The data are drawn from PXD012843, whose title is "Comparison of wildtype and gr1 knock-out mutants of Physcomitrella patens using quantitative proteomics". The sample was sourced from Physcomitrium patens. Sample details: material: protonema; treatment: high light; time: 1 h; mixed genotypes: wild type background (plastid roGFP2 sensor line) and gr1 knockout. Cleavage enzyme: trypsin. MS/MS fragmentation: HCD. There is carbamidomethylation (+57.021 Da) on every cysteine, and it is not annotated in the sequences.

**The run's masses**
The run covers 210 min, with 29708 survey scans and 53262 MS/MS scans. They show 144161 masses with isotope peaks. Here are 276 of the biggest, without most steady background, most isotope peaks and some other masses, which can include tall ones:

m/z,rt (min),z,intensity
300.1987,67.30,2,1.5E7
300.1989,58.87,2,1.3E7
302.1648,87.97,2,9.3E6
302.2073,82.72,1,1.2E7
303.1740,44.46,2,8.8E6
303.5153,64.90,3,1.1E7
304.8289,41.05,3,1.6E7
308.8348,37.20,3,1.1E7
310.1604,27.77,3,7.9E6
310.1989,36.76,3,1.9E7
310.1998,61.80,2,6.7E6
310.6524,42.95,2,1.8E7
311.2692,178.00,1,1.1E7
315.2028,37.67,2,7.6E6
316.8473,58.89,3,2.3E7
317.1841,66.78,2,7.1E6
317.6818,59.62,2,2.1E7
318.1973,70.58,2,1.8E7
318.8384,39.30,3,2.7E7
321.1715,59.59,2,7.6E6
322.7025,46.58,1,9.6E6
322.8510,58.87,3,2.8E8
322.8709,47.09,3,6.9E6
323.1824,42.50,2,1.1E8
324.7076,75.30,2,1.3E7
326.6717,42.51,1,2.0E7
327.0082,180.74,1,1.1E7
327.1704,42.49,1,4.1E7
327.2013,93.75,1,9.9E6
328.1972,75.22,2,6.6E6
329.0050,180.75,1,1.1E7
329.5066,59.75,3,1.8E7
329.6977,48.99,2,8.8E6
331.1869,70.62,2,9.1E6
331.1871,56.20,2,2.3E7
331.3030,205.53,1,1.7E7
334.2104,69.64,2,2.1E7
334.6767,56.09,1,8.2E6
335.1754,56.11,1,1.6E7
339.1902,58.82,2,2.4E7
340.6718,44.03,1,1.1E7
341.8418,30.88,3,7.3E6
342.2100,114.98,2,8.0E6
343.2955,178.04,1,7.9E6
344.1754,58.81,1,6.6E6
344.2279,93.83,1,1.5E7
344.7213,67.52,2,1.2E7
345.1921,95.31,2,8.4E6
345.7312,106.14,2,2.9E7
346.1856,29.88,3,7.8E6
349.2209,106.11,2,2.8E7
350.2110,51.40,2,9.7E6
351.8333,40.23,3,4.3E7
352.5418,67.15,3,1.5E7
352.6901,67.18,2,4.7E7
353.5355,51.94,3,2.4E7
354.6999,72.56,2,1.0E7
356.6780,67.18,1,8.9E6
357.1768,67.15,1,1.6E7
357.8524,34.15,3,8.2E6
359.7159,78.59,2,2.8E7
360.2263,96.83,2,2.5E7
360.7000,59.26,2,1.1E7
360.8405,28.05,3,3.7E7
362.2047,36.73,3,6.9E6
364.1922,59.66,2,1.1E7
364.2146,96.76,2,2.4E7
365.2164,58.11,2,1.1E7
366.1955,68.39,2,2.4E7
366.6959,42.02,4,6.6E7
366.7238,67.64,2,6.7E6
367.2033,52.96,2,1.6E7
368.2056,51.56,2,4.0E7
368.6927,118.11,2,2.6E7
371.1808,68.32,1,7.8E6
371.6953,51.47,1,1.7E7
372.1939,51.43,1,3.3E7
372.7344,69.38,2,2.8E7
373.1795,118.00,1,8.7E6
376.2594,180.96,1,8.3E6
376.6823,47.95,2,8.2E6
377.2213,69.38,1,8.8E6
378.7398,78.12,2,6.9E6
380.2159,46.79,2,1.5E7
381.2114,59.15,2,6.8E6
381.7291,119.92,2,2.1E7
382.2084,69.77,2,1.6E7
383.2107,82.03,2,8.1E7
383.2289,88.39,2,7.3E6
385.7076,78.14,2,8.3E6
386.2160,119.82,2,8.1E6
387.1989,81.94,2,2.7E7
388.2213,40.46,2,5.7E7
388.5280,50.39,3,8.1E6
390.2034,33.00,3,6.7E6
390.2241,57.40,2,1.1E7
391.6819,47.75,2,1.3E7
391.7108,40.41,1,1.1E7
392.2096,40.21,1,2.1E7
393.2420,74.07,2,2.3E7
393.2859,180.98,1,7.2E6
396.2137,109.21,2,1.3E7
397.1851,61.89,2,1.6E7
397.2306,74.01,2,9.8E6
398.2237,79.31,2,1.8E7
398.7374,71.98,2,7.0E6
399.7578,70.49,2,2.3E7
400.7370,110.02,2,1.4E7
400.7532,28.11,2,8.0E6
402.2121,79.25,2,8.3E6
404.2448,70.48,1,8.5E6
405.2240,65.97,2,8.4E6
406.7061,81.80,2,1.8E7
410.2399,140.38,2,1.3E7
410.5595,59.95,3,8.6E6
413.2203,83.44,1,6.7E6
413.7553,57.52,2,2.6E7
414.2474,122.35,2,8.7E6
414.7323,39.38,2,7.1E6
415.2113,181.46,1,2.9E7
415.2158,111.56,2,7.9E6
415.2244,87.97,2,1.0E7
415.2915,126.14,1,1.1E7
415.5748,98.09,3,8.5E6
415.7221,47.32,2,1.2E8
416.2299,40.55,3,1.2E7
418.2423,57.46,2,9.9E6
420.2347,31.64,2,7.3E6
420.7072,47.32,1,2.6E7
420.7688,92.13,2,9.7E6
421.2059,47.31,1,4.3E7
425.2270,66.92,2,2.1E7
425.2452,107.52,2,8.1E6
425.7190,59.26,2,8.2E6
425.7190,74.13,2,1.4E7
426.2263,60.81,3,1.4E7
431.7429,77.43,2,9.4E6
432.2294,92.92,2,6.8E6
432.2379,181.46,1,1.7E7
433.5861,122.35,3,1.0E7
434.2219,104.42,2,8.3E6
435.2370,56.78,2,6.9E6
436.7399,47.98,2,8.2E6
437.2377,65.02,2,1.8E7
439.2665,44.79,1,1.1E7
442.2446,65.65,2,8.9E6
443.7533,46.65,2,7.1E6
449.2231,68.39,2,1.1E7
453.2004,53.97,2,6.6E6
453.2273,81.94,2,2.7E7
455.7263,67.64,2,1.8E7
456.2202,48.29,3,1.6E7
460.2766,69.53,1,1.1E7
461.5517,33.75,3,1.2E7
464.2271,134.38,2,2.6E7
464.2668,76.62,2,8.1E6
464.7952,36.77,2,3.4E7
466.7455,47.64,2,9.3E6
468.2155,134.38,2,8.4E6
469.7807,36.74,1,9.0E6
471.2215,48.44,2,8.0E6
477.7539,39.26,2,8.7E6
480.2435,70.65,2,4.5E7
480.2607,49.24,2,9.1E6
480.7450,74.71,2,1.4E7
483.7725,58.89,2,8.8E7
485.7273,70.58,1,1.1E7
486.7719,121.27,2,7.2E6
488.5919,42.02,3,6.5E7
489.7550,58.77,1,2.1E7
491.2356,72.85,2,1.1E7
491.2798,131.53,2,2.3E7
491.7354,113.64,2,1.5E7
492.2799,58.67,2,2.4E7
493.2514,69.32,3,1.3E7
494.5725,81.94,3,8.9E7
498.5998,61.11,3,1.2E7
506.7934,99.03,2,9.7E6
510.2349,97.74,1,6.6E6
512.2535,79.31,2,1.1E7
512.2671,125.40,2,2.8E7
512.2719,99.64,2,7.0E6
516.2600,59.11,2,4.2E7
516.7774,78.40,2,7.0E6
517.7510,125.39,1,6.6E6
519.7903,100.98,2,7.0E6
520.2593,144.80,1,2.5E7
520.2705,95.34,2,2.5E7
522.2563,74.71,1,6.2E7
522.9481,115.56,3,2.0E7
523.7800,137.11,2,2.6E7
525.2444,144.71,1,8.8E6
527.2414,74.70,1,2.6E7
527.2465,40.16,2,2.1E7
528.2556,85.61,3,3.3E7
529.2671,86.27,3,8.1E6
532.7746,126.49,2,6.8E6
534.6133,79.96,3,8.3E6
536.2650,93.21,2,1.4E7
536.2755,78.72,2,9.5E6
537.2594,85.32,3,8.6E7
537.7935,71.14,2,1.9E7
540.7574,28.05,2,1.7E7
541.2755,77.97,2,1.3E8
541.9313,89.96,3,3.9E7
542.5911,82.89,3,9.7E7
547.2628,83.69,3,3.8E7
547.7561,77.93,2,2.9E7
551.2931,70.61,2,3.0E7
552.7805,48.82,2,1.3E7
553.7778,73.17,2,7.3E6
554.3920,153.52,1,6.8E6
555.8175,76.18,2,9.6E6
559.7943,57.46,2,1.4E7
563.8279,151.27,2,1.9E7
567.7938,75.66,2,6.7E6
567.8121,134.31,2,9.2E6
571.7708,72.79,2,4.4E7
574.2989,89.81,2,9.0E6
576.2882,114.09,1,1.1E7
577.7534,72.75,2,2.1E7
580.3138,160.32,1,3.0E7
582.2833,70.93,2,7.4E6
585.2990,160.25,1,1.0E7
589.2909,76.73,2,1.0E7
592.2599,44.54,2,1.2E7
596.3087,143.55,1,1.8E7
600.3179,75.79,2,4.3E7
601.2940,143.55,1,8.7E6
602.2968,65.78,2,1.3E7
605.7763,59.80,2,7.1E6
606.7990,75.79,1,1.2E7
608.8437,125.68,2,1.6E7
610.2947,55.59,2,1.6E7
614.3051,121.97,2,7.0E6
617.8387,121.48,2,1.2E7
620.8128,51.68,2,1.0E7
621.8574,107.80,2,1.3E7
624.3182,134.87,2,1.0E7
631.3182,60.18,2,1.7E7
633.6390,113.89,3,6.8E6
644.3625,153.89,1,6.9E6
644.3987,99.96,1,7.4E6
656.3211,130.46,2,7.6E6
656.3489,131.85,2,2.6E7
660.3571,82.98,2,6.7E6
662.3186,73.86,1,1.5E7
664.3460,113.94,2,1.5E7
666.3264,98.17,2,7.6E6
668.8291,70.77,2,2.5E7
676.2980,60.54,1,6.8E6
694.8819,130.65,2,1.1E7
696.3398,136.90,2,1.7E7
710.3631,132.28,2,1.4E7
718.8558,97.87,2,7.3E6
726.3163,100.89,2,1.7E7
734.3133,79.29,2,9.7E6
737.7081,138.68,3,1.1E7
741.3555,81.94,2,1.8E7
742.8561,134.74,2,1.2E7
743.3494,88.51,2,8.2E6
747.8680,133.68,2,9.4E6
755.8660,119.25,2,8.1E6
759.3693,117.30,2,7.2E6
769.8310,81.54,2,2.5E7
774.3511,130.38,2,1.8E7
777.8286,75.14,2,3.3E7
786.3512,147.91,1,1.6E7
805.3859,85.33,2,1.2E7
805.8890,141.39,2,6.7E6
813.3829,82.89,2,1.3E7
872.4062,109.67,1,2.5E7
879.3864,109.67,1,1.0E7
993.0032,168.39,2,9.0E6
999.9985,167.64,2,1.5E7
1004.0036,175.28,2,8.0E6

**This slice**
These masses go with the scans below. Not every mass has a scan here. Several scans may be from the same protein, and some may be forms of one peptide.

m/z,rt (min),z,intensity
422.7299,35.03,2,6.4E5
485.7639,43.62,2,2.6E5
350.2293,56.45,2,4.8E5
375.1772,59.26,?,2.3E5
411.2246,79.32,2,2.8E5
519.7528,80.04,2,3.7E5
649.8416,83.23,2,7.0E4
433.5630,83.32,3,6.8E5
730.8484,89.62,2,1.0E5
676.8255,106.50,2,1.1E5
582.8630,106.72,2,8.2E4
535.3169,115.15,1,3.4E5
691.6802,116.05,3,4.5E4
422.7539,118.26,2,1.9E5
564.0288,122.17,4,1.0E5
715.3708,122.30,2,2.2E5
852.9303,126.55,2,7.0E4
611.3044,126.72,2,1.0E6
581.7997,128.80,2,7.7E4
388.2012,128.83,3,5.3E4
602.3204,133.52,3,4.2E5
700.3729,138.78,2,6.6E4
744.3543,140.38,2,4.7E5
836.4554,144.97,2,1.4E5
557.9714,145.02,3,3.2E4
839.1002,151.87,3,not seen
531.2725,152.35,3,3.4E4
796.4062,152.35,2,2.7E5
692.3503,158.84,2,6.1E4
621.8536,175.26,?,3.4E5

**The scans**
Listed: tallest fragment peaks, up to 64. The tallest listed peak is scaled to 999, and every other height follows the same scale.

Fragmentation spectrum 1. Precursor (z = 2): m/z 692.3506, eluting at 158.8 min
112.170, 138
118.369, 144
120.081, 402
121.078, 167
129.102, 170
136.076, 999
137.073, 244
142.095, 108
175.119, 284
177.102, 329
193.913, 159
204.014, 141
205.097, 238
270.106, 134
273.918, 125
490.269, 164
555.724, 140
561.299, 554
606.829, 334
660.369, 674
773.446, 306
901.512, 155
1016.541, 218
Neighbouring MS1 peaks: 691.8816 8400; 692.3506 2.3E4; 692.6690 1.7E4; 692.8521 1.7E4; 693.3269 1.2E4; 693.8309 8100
Interpretation: GFYDQLVATVDR - almost certain
Peak annotations:
120.081	imm. F
136.076	imm. Y
175.119	y1
177.102	a2
205.097	b2
490.269	y4
561.299	y5
660.369	y6
773.446	y7
901.512	y8
1016.541	y9

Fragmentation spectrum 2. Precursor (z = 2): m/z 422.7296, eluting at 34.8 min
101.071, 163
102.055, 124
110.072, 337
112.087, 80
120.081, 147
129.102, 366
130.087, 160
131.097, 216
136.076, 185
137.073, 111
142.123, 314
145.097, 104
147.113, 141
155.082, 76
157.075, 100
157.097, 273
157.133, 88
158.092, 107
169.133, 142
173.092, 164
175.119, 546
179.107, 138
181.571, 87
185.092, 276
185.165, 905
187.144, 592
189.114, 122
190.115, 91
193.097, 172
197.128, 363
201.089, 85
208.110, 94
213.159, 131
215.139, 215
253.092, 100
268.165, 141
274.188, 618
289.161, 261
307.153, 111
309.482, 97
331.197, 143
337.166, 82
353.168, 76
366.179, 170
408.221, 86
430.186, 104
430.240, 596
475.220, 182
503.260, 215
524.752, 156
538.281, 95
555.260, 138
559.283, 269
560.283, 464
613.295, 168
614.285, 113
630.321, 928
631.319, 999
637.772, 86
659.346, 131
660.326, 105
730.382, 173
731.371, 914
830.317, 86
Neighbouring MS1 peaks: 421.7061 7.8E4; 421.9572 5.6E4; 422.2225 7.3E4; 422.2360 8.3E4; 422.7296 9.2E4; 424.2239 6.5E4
Interpretation: ITAEGPTR - almost certain
Peak annotations:
102.055	imm. E
112.087	imm. R-NH3
158.092	y1-NH3
175.119	y1
187.144	a2
197.128	b2-H2O
215.139	b2
268.165	b3-H2O
307.153	y6-NH3²⁺
430.240	y4
559.283	y5
613.295	y6-NH3
630.321	y6
731.371	y7

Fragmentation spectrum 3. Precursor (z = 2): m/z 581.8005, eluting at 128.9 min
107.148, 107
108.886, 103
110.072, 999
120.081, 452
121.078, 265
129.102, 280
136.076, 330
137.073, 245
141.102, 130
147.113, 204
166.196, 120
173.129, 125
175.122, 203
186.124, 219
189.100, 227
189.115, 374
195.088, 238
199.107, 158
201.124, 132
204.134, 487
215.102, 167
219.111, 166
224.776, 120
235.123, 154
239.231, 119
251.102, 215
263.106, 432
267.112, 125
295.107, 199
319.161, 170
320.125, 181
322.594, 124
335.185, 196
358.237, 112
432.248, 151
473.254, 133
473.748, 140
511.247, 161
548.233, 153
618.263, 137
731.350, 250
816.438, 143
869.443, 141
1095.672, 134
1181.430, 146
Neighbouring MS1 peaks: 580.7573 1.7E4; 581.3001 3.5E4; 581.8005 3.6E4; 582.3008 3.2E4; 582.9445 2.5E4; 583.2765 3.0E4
Interpretation: HGEFFLLDGK - almost certain
Peak annotations:
110.072	imm. H
120.081	imm. F
129.102	y1-H2O
147.113	y1
186.124	y2-H2O
195.088	b2
204.134	y2
319.161	y3
432.248	y4
618.263	b5
731.350	b6

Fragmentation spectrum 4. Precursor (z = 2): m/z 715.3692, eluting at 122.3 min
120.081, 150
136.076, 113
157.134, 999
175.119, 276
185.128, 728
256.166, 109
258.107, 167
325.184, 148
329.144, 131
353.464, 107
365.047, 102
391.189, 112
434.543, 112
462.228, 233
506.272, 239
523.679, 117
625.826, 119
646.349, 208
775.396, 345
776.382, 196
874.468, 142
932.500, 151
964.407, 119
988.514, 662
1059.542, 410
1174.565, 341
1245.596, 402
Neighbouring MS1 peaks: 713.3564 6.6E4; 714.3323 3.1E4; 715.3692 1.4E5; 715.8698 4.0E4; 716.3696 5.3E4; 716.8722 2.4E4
Interpretation: AIADAGGVEALASER - almost certain
Peak annotations:
157.134	a2
175.119	y1
185.128	b2
256.166	b3
258.107	internal-ADA
391.189	y3
462.228	y4
646.349	y6
775.396	y7
874.468	y8
988.514	y10
1059.542	y11
1174.565	y12
1245.596	y13

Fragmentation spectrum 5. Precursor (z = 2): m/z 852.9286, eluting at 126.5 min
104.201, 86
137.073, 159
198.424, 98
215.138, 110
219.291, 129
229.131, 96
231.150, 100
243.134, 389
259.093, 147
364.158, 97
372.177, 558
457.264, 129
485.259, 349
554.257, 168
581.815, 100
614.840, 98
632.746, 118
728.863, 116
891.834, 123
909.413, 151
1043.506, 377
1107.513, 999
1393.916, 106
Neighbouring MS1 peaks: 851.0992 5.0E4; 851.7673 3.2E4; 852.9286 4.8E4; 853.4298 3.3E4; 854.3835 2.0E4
Interpretation: IEELLPTGSVDQM[Oxidation]TR - highly likely
Peak annotations:
215.138	a2
243.134	b2
259.093	internal-EE
372.177	b3
457.264	a4
485.259	b4
554.257	y10²⁺
909.413	y8
1043.506	y10-CH4SO
1107.513	y10

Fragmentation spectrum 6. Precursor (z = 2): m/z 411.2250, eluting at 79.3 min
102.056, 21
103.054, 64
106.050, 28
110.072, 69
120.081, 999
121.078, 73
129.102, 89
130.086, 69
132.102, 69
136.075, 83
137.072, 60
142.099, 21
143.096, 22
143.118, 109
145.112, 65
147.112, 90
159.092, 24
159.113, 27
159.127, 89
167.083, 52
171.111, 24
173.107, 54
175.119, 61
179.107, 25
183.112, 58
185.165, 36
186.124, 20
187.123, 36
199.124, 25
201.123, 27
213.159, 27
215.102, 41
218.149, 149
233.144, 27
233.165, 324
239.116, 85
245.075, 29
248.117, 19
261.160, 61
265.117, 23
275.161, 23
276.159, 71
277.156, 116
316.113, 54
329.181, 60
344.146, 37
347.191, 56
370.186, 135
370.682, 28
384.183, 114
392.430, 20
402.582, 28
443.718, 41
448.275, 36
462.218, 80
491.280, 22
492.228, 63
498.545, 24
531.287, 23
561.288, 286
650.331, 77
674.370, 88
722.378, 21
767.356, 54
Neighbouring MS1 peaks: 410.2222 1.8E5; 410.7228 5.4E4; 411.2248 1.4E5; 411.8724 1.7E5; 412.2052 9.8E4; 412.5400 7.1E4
Interpretation: FLVDEAK - almost certain
Peak annotations:
102.056	imm. E
120.081	imm. F
129.102	y1-H2O
130.086	y1-NH3
147.112	y1
185.165	internal-LV-CO
201.123	y2-NH3
213.159	internal-LV
215.102	internal-VD
218.149	y2
233.165	a2
245.075	internal-DE
261.160	b2
316.113	internal-DEA
329.181	y3-H2O
344.146	internal-VDE
347.191	y3
462.218	y4
561.288	y5
674.370	y6

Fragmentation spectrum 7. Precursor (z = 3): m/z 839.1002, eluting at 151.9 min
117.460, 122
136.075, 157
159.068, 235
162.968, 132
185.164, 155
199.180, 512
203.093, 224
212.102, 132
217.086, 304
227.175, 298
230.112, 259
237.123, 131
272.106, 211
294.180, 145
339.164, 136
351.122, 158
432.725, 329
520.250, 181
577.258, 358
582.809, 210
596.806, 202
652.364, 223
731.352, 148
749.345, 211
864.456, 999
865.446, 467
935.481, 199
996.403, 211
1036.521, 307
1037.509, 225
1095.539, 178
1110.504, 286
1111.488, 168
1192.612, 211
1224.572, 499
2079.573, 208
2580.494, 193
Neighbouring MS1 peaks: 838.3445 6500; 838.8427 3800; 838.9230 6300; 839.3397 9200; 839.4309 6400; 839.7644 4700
Interpretation: IISSVCHGPAGLVGMTAPDGTSIFK - highly likely
Peak annotations:
199.180	a2
227.175	b2
294.180	y2
432.725	y8²⁺
596.806	b12²⁺
652.364	y6
935.481	y9
1036.521	y10
1192.612	b12

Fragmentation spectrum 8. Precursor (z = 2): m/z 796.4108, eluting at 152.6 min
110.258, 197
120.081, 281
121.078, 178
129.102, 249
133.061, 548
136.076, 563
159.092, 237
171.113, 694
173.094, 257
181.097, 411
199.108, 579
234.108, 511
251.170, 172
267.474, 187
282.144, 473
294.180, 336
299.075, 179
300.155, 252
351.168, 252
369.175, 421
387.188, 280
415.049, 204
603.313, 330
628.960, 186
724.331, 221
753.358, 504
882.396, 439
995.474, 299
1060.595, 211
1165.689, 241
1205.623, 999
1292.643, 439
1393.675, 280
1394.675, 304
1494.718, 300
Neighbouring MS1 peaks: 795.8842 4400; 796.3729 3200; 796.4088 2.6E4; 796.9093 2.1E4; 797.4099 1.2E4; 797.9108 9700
Interpretation: PTTSPLLEGSWEFK - highly likely
Peak annotations:
120.081	imm. F
129.102	y1-H2O
159.092	imm. W
171.113	a2
181.097	b2-H2O
199.108	b2
282.144	b3-H2O
294.180	y2
300.155	b3
369.175	b4-H2O
387.188	b4
603.313	y10²⁺
753.358	y6
882.396	y7
995.474	y8
1205.623	y10
1292.643	y11
1393.675	y12
1394.675	y12 13C
1494.718	y13

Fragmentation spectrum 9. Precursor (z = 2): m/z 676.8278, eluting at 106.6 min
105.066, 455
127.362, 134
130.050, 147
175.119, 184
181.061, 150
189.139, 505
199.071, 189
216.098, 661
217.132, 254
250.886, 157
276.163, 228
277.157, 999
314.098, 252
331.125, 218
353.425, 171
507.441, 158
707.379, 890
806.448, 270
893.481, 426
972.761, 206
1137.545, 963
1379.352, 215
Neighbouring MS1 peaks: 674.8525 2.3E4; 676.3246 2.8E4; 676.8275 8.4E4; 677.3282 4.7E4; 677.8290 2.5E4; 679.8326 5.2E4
Interpretation: SQDESVGNFITR - almost certain
Peak annotations:
175.119	y1
199.071	b2-NH3
216.098	b2
276.163	y2
314.098	b3-NH3
331.125	b3
707.379	y6
806.448	y7
893.481	y8
1137.545	y10

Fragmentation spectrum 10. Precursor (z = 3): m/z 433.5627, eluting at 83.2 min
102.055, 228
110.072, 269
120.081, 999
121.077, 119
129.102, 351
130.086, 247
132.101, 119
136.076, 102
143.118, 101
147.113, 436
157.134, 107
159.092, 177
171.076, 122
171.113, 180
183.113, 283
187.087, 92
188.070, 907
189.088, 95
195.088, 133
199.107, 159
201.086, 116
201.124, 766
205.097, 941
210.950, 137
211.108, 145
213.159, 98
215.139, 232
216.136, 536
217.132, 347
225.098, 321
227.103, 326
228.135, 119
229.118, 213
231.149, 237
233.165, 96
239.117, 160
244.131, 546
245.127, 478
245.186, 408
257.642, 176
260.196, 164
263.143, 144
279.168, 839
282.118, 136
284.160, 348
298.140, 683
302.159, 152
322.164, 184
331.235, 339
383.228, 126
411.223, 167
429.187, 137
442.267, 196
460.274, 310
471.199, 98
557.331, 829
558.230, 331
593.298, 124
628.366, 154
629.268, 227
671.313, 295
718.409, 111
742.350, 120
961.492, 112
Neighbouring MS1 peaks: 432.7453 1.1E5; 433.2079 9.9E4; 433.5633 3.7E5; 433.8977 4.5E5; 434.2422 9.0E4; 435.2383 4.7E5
Interpretation: ISHGFEAPEALK - almost certain
Peak annotations:
102.055	imm. E
110.072	imm. H
120.081	imm. F
129.102	y1-H2O
130.086	y1-NH3
147.113	y1
183.113	b2-H2O
201.124	b2
260.196	y2
279.168	y5²⁺
282.118	internal-SHG
298.140	internal-EAP
331.235	y3
411.223	internal-PEAL
429.187	internal-SHGF
442.267	y4-H2O
460.274	y4
471.199	internal-HGFE
557.331	y5
593.298	y11²⁺
628.366	y6
671.313	b6
742.350	b7
961.492	y9

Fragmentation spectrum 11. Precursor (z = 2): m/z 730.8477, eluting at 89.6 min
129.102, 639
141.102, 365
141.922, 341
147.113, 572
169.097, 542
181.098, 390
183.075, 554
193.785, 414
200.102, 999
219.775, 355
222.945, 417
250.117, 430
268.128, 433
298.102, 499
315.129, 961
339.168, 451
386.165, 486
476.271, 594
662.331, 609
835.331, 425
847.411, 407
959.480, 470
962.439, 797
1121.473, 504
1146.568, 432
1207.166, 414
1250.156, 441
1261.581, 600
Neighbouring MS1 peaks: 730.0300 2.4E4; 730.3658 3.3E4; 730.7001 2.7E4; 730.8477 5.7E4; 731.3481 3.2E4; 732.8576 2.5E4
Interpretation: AQDALDNAGESLEK - almost certain
Peak annotations:
129.102	y1-H2O
147.113	y1
183.075	b2-NH3
200.102	b2
298.102	b3-NH3
315.129	b3
386.165	b4
476.271	y4
662.331	y6
847.411	y8
962.439	y9
1146.568	y11
1261.581	y12

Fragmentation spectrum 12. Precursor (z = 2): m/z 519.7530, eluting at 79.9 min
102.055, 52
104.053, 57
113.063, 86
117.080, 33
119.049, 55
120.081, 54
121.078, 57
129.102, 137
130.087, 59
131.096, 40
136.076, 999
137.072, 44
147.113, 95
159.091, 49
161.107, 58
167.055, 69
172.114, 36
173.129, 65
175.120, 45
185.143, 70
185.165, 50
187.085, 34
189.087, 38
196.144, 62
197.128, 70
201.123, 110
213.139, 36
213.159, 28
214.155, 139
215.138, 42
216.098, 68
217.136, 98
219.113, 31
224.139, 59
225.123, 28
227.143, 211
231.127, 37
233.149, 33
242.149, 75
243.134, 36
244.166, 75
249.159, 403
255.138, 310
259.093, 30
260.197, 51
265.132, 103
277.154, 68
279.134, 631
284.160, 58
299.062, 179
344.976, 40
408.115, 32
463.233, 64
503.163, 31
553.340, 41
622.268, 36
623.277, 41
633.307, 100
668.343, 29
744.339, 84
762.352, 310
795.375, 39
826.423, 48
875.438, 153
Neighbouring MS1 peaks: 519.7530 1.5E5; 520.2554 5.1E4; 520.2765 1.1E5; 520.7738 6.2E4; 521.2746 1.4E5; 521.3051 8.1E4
Interpretation: YLEDEELK - almost certain
Peak annotations:
102.055	imm. E
129.102	y1-H2O
130.087	y1-NH3
136.076	imm. Y
147.113	y1
249.159	a2
260.197	y2
277.154	b2
503.163	internal-EDEE
633.307	y5
744.339	y6-H2O
762.352	y6
875.438	y7

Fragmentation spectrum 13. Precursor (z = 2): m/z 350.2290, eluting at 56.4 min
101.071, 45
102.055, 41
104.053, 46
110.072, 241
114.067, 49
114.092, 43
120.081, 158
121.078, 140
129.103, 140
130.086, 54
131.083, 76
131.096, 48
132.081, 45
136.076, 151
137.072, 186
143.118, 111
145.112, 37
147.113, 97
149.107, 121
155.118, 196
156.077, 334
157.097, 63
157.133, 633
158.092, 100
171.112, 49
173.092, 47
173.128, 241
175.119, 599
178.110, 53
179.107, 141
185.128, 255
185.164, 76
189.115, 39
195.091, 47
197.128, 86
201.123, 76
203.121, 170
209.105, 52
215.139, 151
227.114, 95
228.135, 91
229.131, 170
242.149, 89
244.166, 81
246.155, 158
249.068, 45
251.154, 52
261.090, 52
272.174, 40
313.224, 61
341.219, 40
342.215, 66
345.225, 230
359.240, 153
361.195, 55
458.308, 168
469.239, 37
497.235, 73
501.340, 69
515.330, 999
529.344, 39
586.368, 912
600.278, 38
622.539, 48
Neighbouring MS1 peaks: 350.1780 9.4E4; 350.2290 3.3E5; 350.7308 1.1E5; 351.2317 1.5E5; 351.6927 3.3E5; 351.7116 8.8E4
Interpretation: IAGVIAR - almost certain
Peak annotations:
129.103	internal-GV-CO
157.097	internal-GV
157.133	a2
158.092	y1-NH3
175.119	y1
185.128	b2
228.135	internal-AGV
229.131	y2-NH3
242.149	b3
246.155	y2
313.224	a4
341.219	b4
342.215	y3-NH3
359.240	y3
458.308	y4
515.330	y5
586.368	y6

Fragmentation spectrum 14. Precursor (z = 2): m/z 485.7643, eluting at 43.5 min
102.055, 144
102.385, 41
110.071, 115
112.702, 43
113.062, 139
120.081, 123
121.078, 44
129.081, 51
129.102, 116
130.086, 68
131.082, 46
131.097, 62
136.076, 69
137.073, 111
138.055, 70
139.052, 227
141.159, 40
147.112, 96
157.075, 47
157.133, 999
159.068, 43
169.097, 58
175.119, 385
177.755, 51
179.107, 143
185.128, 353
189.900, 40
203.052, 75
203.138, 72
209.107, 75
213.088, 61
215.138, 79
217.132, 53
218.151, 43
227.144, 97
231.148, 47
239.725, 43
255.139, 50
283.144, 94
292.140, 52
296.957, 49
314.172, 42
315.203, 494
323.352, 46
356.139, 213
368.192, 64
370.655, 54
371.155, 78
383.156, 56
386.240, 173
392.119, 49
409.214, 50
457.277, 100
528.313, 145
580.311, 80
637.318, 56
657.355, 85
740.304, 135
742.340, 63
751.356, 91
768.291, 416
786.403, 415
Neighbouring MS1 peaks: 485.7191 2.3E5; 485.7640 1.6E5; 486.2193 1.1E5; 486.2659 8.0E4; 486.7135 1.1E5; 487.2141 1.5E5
Interpretation: AIEEAAAPAK - almost certain
Peak annotations:
102.055	imm. E
129.102	y1-H2O
130.086	y1-NH3
147.112	y1
157.133	a2
169.097	internal-AP
185.128	b2
218.151	y2
314.172	b3
315.203	y3
386.240	y4
457.277	y5
528.313	y6
657.355	y7
786.403	y8

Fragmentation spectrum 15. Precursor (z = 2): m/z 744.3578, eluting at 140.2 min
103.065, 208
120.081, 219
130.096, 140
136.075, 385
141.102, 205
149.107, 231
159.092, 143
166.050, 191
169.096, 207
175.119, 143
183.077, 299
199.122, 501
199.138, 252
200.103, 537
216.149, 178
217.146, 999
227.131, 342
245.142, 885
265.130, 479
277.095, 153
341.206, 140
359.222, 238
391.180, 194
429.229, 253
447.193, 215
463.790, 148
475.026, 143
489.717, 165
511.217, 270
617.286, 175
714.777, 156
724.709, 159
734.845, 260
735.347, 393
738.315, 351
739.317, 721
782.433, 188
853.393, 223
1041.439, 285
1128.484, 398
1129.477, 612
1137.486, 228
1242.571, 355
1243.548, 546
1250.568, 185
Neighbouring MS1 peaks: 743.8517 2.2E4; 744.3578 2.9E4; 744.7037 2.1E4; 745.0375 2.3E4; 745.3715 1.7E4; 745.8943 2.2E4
Interpretation: no peptide assigned

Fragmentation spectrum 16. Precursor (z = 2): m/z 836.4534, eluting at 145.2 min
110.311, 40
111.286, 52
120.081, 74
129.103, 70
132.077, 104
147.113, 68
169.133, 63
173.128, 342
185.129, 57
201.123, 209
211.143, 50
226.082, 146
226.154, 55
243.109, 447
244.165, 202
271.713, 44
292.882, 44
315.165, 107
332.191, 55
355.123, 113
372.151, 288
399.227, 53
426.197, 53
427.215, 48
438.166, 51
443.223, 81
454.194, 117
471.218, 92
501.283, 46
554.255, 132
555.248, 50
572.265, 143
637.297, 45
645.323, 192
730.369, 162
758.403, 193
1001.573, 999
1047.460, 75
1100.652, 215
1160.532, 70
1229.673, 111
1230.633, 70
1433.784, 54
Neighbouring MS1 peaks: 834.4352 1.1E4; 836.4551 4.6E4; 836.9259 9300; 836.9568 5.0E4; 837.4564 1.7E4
Interpretation: TVNQEVPVTEFALPK - almost certain
Peak annotations:
120.081	imm. F
129.103	y1-H2O
147.113	y1
173.128	a2
185.129	internal-AL
201.123	b2
211.143	internal-LP
226.154	y2-H2O
243.109	internal-NQ
244.165	y2
315.165	b3
372.151	internal-NQE
426.197	b4-NH3
427.215	internal-PVTE
443.223	b4
471.218	internal-VNQE
501.283	y9²⁺
554.255	b5-H2O
572.265	b5
645.323	internal-PVTEFA
1001.573	y9
1229.673	y11

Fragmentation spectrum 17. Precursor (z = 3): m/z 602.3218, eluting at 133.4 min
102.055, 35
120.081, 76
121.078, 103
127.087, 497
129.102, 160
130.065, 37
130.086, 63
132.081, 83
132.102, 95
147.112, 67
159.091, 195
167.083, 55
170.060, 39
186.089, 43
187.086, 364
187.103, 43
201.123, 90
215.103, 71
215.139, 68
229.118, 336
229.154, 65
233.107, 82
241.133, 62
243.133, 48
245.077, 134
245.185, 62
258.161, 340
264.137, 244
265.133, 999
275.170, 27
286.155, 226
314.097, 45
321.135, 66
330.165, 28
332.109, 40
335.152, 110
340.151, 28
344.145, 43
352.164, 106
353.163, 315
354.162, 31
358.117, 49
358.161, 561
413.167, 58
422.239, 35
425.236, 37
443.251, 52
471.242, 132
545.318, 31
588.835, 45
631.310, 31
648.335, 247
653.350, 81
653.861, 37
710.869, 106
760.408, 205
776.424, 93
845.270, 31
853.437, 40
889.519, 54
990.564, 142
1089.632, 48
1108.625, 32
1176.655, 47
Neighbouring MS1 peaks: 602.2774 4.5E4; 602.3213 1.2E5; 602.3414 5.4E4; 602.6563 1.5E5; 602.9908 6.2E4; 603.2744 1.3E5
Interpretation: VWVDESVTLKPEFQK - almost certain
Peak annotations:
102.055	imm. E
120.081	imm. F
129.102	y1-H2O
130.086	y1-NH3
147.112	y1
159.091	imm. W
258.161	a2
275.170	y2
286.155	b2
314.097	internal-DES-H2O
332.109	internal-DES
344.145	internal-VDE
422.239	y3
545.318	y9²⁺
588.835	y10²⁺
631.310	y5-NH3
648.335	y5
653.350	y11²⁺
710.869	y12²⁺
760.408	y13²⁺
776.424	y6
853.437	y14²⁺
889.519	y7
990.564	y8
1089.632	y9
1176.655	y10

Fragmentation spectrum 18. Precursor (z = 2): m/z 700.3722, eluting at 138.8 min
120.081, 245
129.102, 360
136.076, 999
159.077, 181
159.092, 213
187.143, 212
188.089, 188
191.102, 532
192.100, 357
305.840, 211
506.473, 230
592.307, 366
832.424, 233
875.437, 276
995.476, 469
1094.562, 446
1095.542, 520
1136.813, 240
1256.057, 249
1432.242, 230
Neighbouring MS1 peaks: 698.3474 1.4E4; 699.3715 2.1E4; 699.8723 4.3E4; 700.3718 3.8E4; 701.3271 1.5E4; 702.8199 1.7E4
Interpretation: not identified

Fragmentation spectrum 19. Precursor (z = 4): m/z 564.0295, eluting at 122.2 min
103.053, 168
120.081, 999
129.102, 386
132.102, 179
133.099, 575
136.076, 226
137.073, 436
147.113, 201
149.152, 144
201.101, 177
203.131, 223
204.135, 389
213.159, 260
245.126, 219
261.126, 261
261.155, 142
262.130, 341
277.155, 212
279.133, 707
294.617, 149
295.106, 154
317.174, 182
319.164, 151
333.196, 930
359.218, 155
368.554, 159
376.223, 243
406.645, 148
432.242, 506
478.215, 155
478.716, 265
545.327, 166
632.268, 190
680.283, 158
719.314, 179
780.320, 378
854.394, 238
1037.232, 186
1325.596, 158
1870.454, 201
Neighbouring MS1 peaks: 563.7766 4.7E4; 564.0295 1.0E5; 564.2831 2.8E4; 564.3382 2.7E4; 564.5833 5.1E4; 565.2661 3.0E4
Interpretation: KPFEDEDTKHGEFFLLDGK isolated at M+1 - highly likely
Peak annotations:
120.081	imm. F
129.102	y1-H2O
147.113	y1
204.135	y2
319.164	y3
432.242	y4
545.327	y5
854.394	b14²⁺

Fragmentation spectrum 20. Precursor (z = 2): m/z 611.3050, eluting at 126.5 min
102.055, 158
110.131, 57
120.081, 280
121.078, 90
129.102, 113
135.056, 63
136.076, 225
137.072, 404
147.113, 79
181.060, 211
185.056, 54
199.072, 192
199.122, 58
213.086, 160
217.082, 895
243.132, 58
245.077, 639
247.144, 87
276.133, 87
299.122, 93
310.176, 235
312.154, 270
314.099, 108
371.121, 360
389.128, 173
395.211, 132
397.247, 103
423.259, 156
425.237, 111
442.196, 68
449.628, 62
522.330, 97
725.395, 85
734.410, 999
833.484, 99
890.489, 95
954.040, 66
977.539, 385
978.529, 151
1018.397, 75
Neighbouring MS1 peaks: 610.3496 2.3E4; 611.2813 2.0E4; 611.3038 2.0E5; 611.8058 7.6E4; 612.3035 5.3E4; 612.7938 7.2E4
Interpretation: DESGVPDVLYK - almost certain
Peak annotations:
102.055	imm. E
129.102	y1-H2O
136.076	imm. Y
147.113	y1
213.086	internal-PD
217.082	a2
245.077	b2
310.176	y2
312.154	internal-VPD
314.099	b3-H2O
371.121	b4-H2O
389.128	b4
423.259	y3
425.237	internal-PDVL
522.330	y4
734.410	y6
833.484	y7
890.489	y8
977.539	y9

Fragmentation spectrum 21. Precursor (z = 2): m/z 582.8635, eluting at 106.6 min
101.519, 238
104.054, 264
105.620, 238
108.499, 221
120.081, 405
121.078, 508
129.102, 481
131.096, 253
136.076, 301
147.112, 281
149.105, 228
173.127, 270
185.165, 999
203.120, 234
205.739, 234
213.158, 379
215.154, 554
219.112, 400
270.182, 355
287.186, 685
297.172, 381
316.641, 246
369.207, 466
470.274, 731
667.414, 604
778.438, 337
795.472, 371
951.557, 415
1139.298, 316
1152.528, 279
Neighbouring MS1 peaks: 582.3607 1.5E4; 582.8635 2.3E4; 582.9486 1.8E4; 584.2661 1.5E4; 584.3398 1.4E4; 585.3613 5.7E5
Interpretation: IVGVQGPPVAVK isolated at M+1 - highly likely
Peak annotations:
129.102	y1-H2O
147.112	y1
185.165	a2
213.158	b2
270.182	b3
667.414	y7
778.438	y8-NH3
795.472	y8
951.557	y10

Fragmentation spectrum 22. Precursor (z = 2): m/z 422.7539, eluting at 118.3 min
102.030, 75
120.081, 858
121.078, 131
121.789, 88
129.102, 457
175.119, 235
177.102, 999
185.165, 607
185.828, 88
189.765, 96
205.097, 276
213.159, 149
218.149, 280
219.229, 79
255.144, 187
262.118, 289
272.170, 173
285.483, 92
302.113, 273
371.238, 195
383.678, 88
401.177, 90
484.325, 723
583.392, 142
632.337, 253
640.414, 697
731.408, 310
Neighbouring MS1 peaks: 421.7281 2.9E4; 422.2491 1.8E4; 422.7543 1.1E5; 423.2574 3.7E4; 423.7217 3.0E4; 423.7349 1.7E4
Interpretation: GFGVLVPR - almost certain
Peak annotations:
120.081	imm. F
175.119	y1
177.102	a2
185.165	internal-VL-CO
205.097	b2
213.159	internal-VL
255.144	y2-NH3
262.118	b3
272.170	y2
371.238	y3
484.325	y4
583.392	y5
640.414	y6

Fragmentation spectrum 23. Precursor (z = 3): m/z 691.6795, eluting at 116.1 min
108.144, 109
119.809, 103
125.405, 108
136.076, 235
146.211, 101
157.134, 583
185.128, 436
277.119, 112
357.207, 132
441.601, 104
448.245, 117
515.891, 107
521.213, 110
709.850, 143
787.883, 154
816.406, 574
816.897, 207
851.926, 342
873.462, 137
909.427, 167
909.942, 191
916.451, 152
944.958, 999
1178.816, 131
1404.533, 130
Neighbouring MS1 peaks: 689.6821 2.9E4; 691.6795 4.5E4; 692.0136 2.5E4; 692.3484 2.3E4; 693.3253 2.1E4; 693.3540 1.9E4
Interpretation: AIADAGGVEALASEREDATAR - highly likely
Peak annotations:
157.134	a2
185.128	b2
709.850	y13²⁺
816.406	y16²⁺
851.926	y17²⁺
944.958	y19²⁺

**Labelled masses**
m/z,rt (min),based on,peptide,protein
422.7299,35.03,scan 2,ITAEGPTR,Plastid lipid-associated protein/fibrillin conserved domain-containing protein (A0A2K1JYZ8)
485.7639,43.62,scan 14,AIEEAAAPAK,ACT domain-containing protein (A0A2K1IM05)
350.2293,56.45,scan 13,IAGVIAR,ACT domain-containing protein (A0A2K1IM05)
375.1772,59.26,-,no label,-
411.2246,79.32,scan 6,FLVDEAK,Glycosyltransferase (A0A2K1JTG9)
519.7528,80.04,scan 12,YLEDEELK,DJ-1/PfpI domain-containing protein (A9RPR5)
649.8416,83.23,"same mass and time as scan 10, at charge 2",ISHGFEAPEALK,Serpin domain-containing protein (A0A2K1L3A3)
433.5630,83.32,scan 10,ISHGFEAPEALK,Serpin domain-containing protein (A0A2K1L3A3)
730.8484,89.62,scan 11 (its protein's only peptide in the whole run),AQDALDNAGESLEK,Uncharacterized protein (A9S7Z5) (rests on one peptide)
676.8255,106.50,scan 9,SQDESVGNFITR,Protoporphyrinogen oxidase (A0A2K1L6T5)
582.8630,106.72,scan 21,IVGVQGPPVAVK isolated at M+1,Protoporphyrinogen oxidase (A0A2K1L6T5)
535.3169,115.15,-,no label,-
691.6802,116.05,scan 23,AIADAGGVEALASEREDATAR,Plastid lipid-associated protein/fibrillin conserved domain-containing protein (A0A2K1JYZ8)
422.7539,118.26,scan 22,GFGVLVPR,Protoporphyrinogen oxidase (A0A2K1L6T5)
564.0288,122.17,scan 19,KPFEDEDTKHGEFFLLDGK isolated at M+1,Serpin domain-containing protein (A0A2K1L3A3)
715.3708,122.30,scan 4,AIADAGGVEALASER,Plastid lipid-associated protein/fibrillin conserved domain-containing protein (A0A2K1JYZ8)
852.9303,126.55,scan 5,IEELLPTGSVDQM[Oxidation]TR,Serpin domain-containing protein (A0A2K1L3A3)
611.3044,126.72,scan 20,DESGVPDVLYK,Plastid lipid-associated protein/fibrillin conserved domain-containing protein (A0A2K1JYZ8)
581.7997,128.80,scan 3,HGEFFLLDGK,Serpin domain-containing protein (A0A2K1L3A3)
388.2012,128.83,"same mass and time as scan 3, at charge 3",HGEFFLLDGK,Serpin domain-containing protein (A0A2K1L3A3)
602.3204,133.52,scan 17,VWVDESVTLKPEFQK,Serpin domain-containing protein (A0A2K1L3A3)
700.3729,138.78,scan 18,no label,-
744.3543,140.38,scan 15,no label,-
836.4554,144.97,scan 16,TVNQEVPVTEFALPK,Serpin domain-containing protein (A0A2K1L3A3)
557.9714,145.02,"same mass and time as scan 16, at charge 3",TVNQEVPVTEFALPK,Serpin domain-containing protein (A0A2K1L3A3)
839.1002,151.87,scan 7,IISSVCHGPAGLVGMTAPDGTSIFK,DJ-1/PfpI domain-containing protein (A9RPR5)
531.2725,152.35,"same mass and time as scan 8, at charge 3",PTTSPLLEGSWEFK,Plastid lipid-associated protein/fibrillin conserved domain-containing protein (A0A2K1JYZ8)
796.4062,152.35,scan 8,PTTSPLLEGSWEFK,Plastid lipid-associated protein/fibrillin conserved domain-containing protein (A0A2K1JYZ8)
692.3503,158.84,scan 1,GFYDQLVATVDR,Plastid lipid-associated protein/fibrillin conserved domain-containing protein (A0A2K1JYZ8)
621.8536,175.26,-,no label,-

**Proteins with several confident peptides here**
- Scans 1, 2, 4, 8, 20 and 23: 6 peptides of Plastid lipid-associated protein/fibrillin conserved domain-containing protein (LOC112287534, A0A2K1JYZ8). These scans cover residues 102-122, 141-154, 214-221, 245-256 and 295-305 of its 324 residues.
- Scans 3, 5, 10, 16, 17 and 19: 6 peptides of Serpin domain-containing protein (LOC112293975, A0A2K1L3A3). These scans cover residues 99-113, 151-165, 180-198, 266-280 and 283-294 of its 393 residues.
- Scans 7 and 12: 2 peptides of DJ-1/PfpI domain-containing protein (LOC112288629, A9RPR5). These scans cover residues 78-85 and 135-159 of its 233 residues.
- Scans 9, 21 and 22: 3 peptides of Protoporphyrinogen oxidase (LOC112292160, A0A2K1L6T5). These scans cover residues 154-165, 365-372 and 433-444 of its 521 residues.
- Scans 13 and 14: 2 peptides of ACT domain-containing protein (LOC112275206, A0A2K1IM05). These scans cover residues 56-65 and 97-103 of its 492 residues.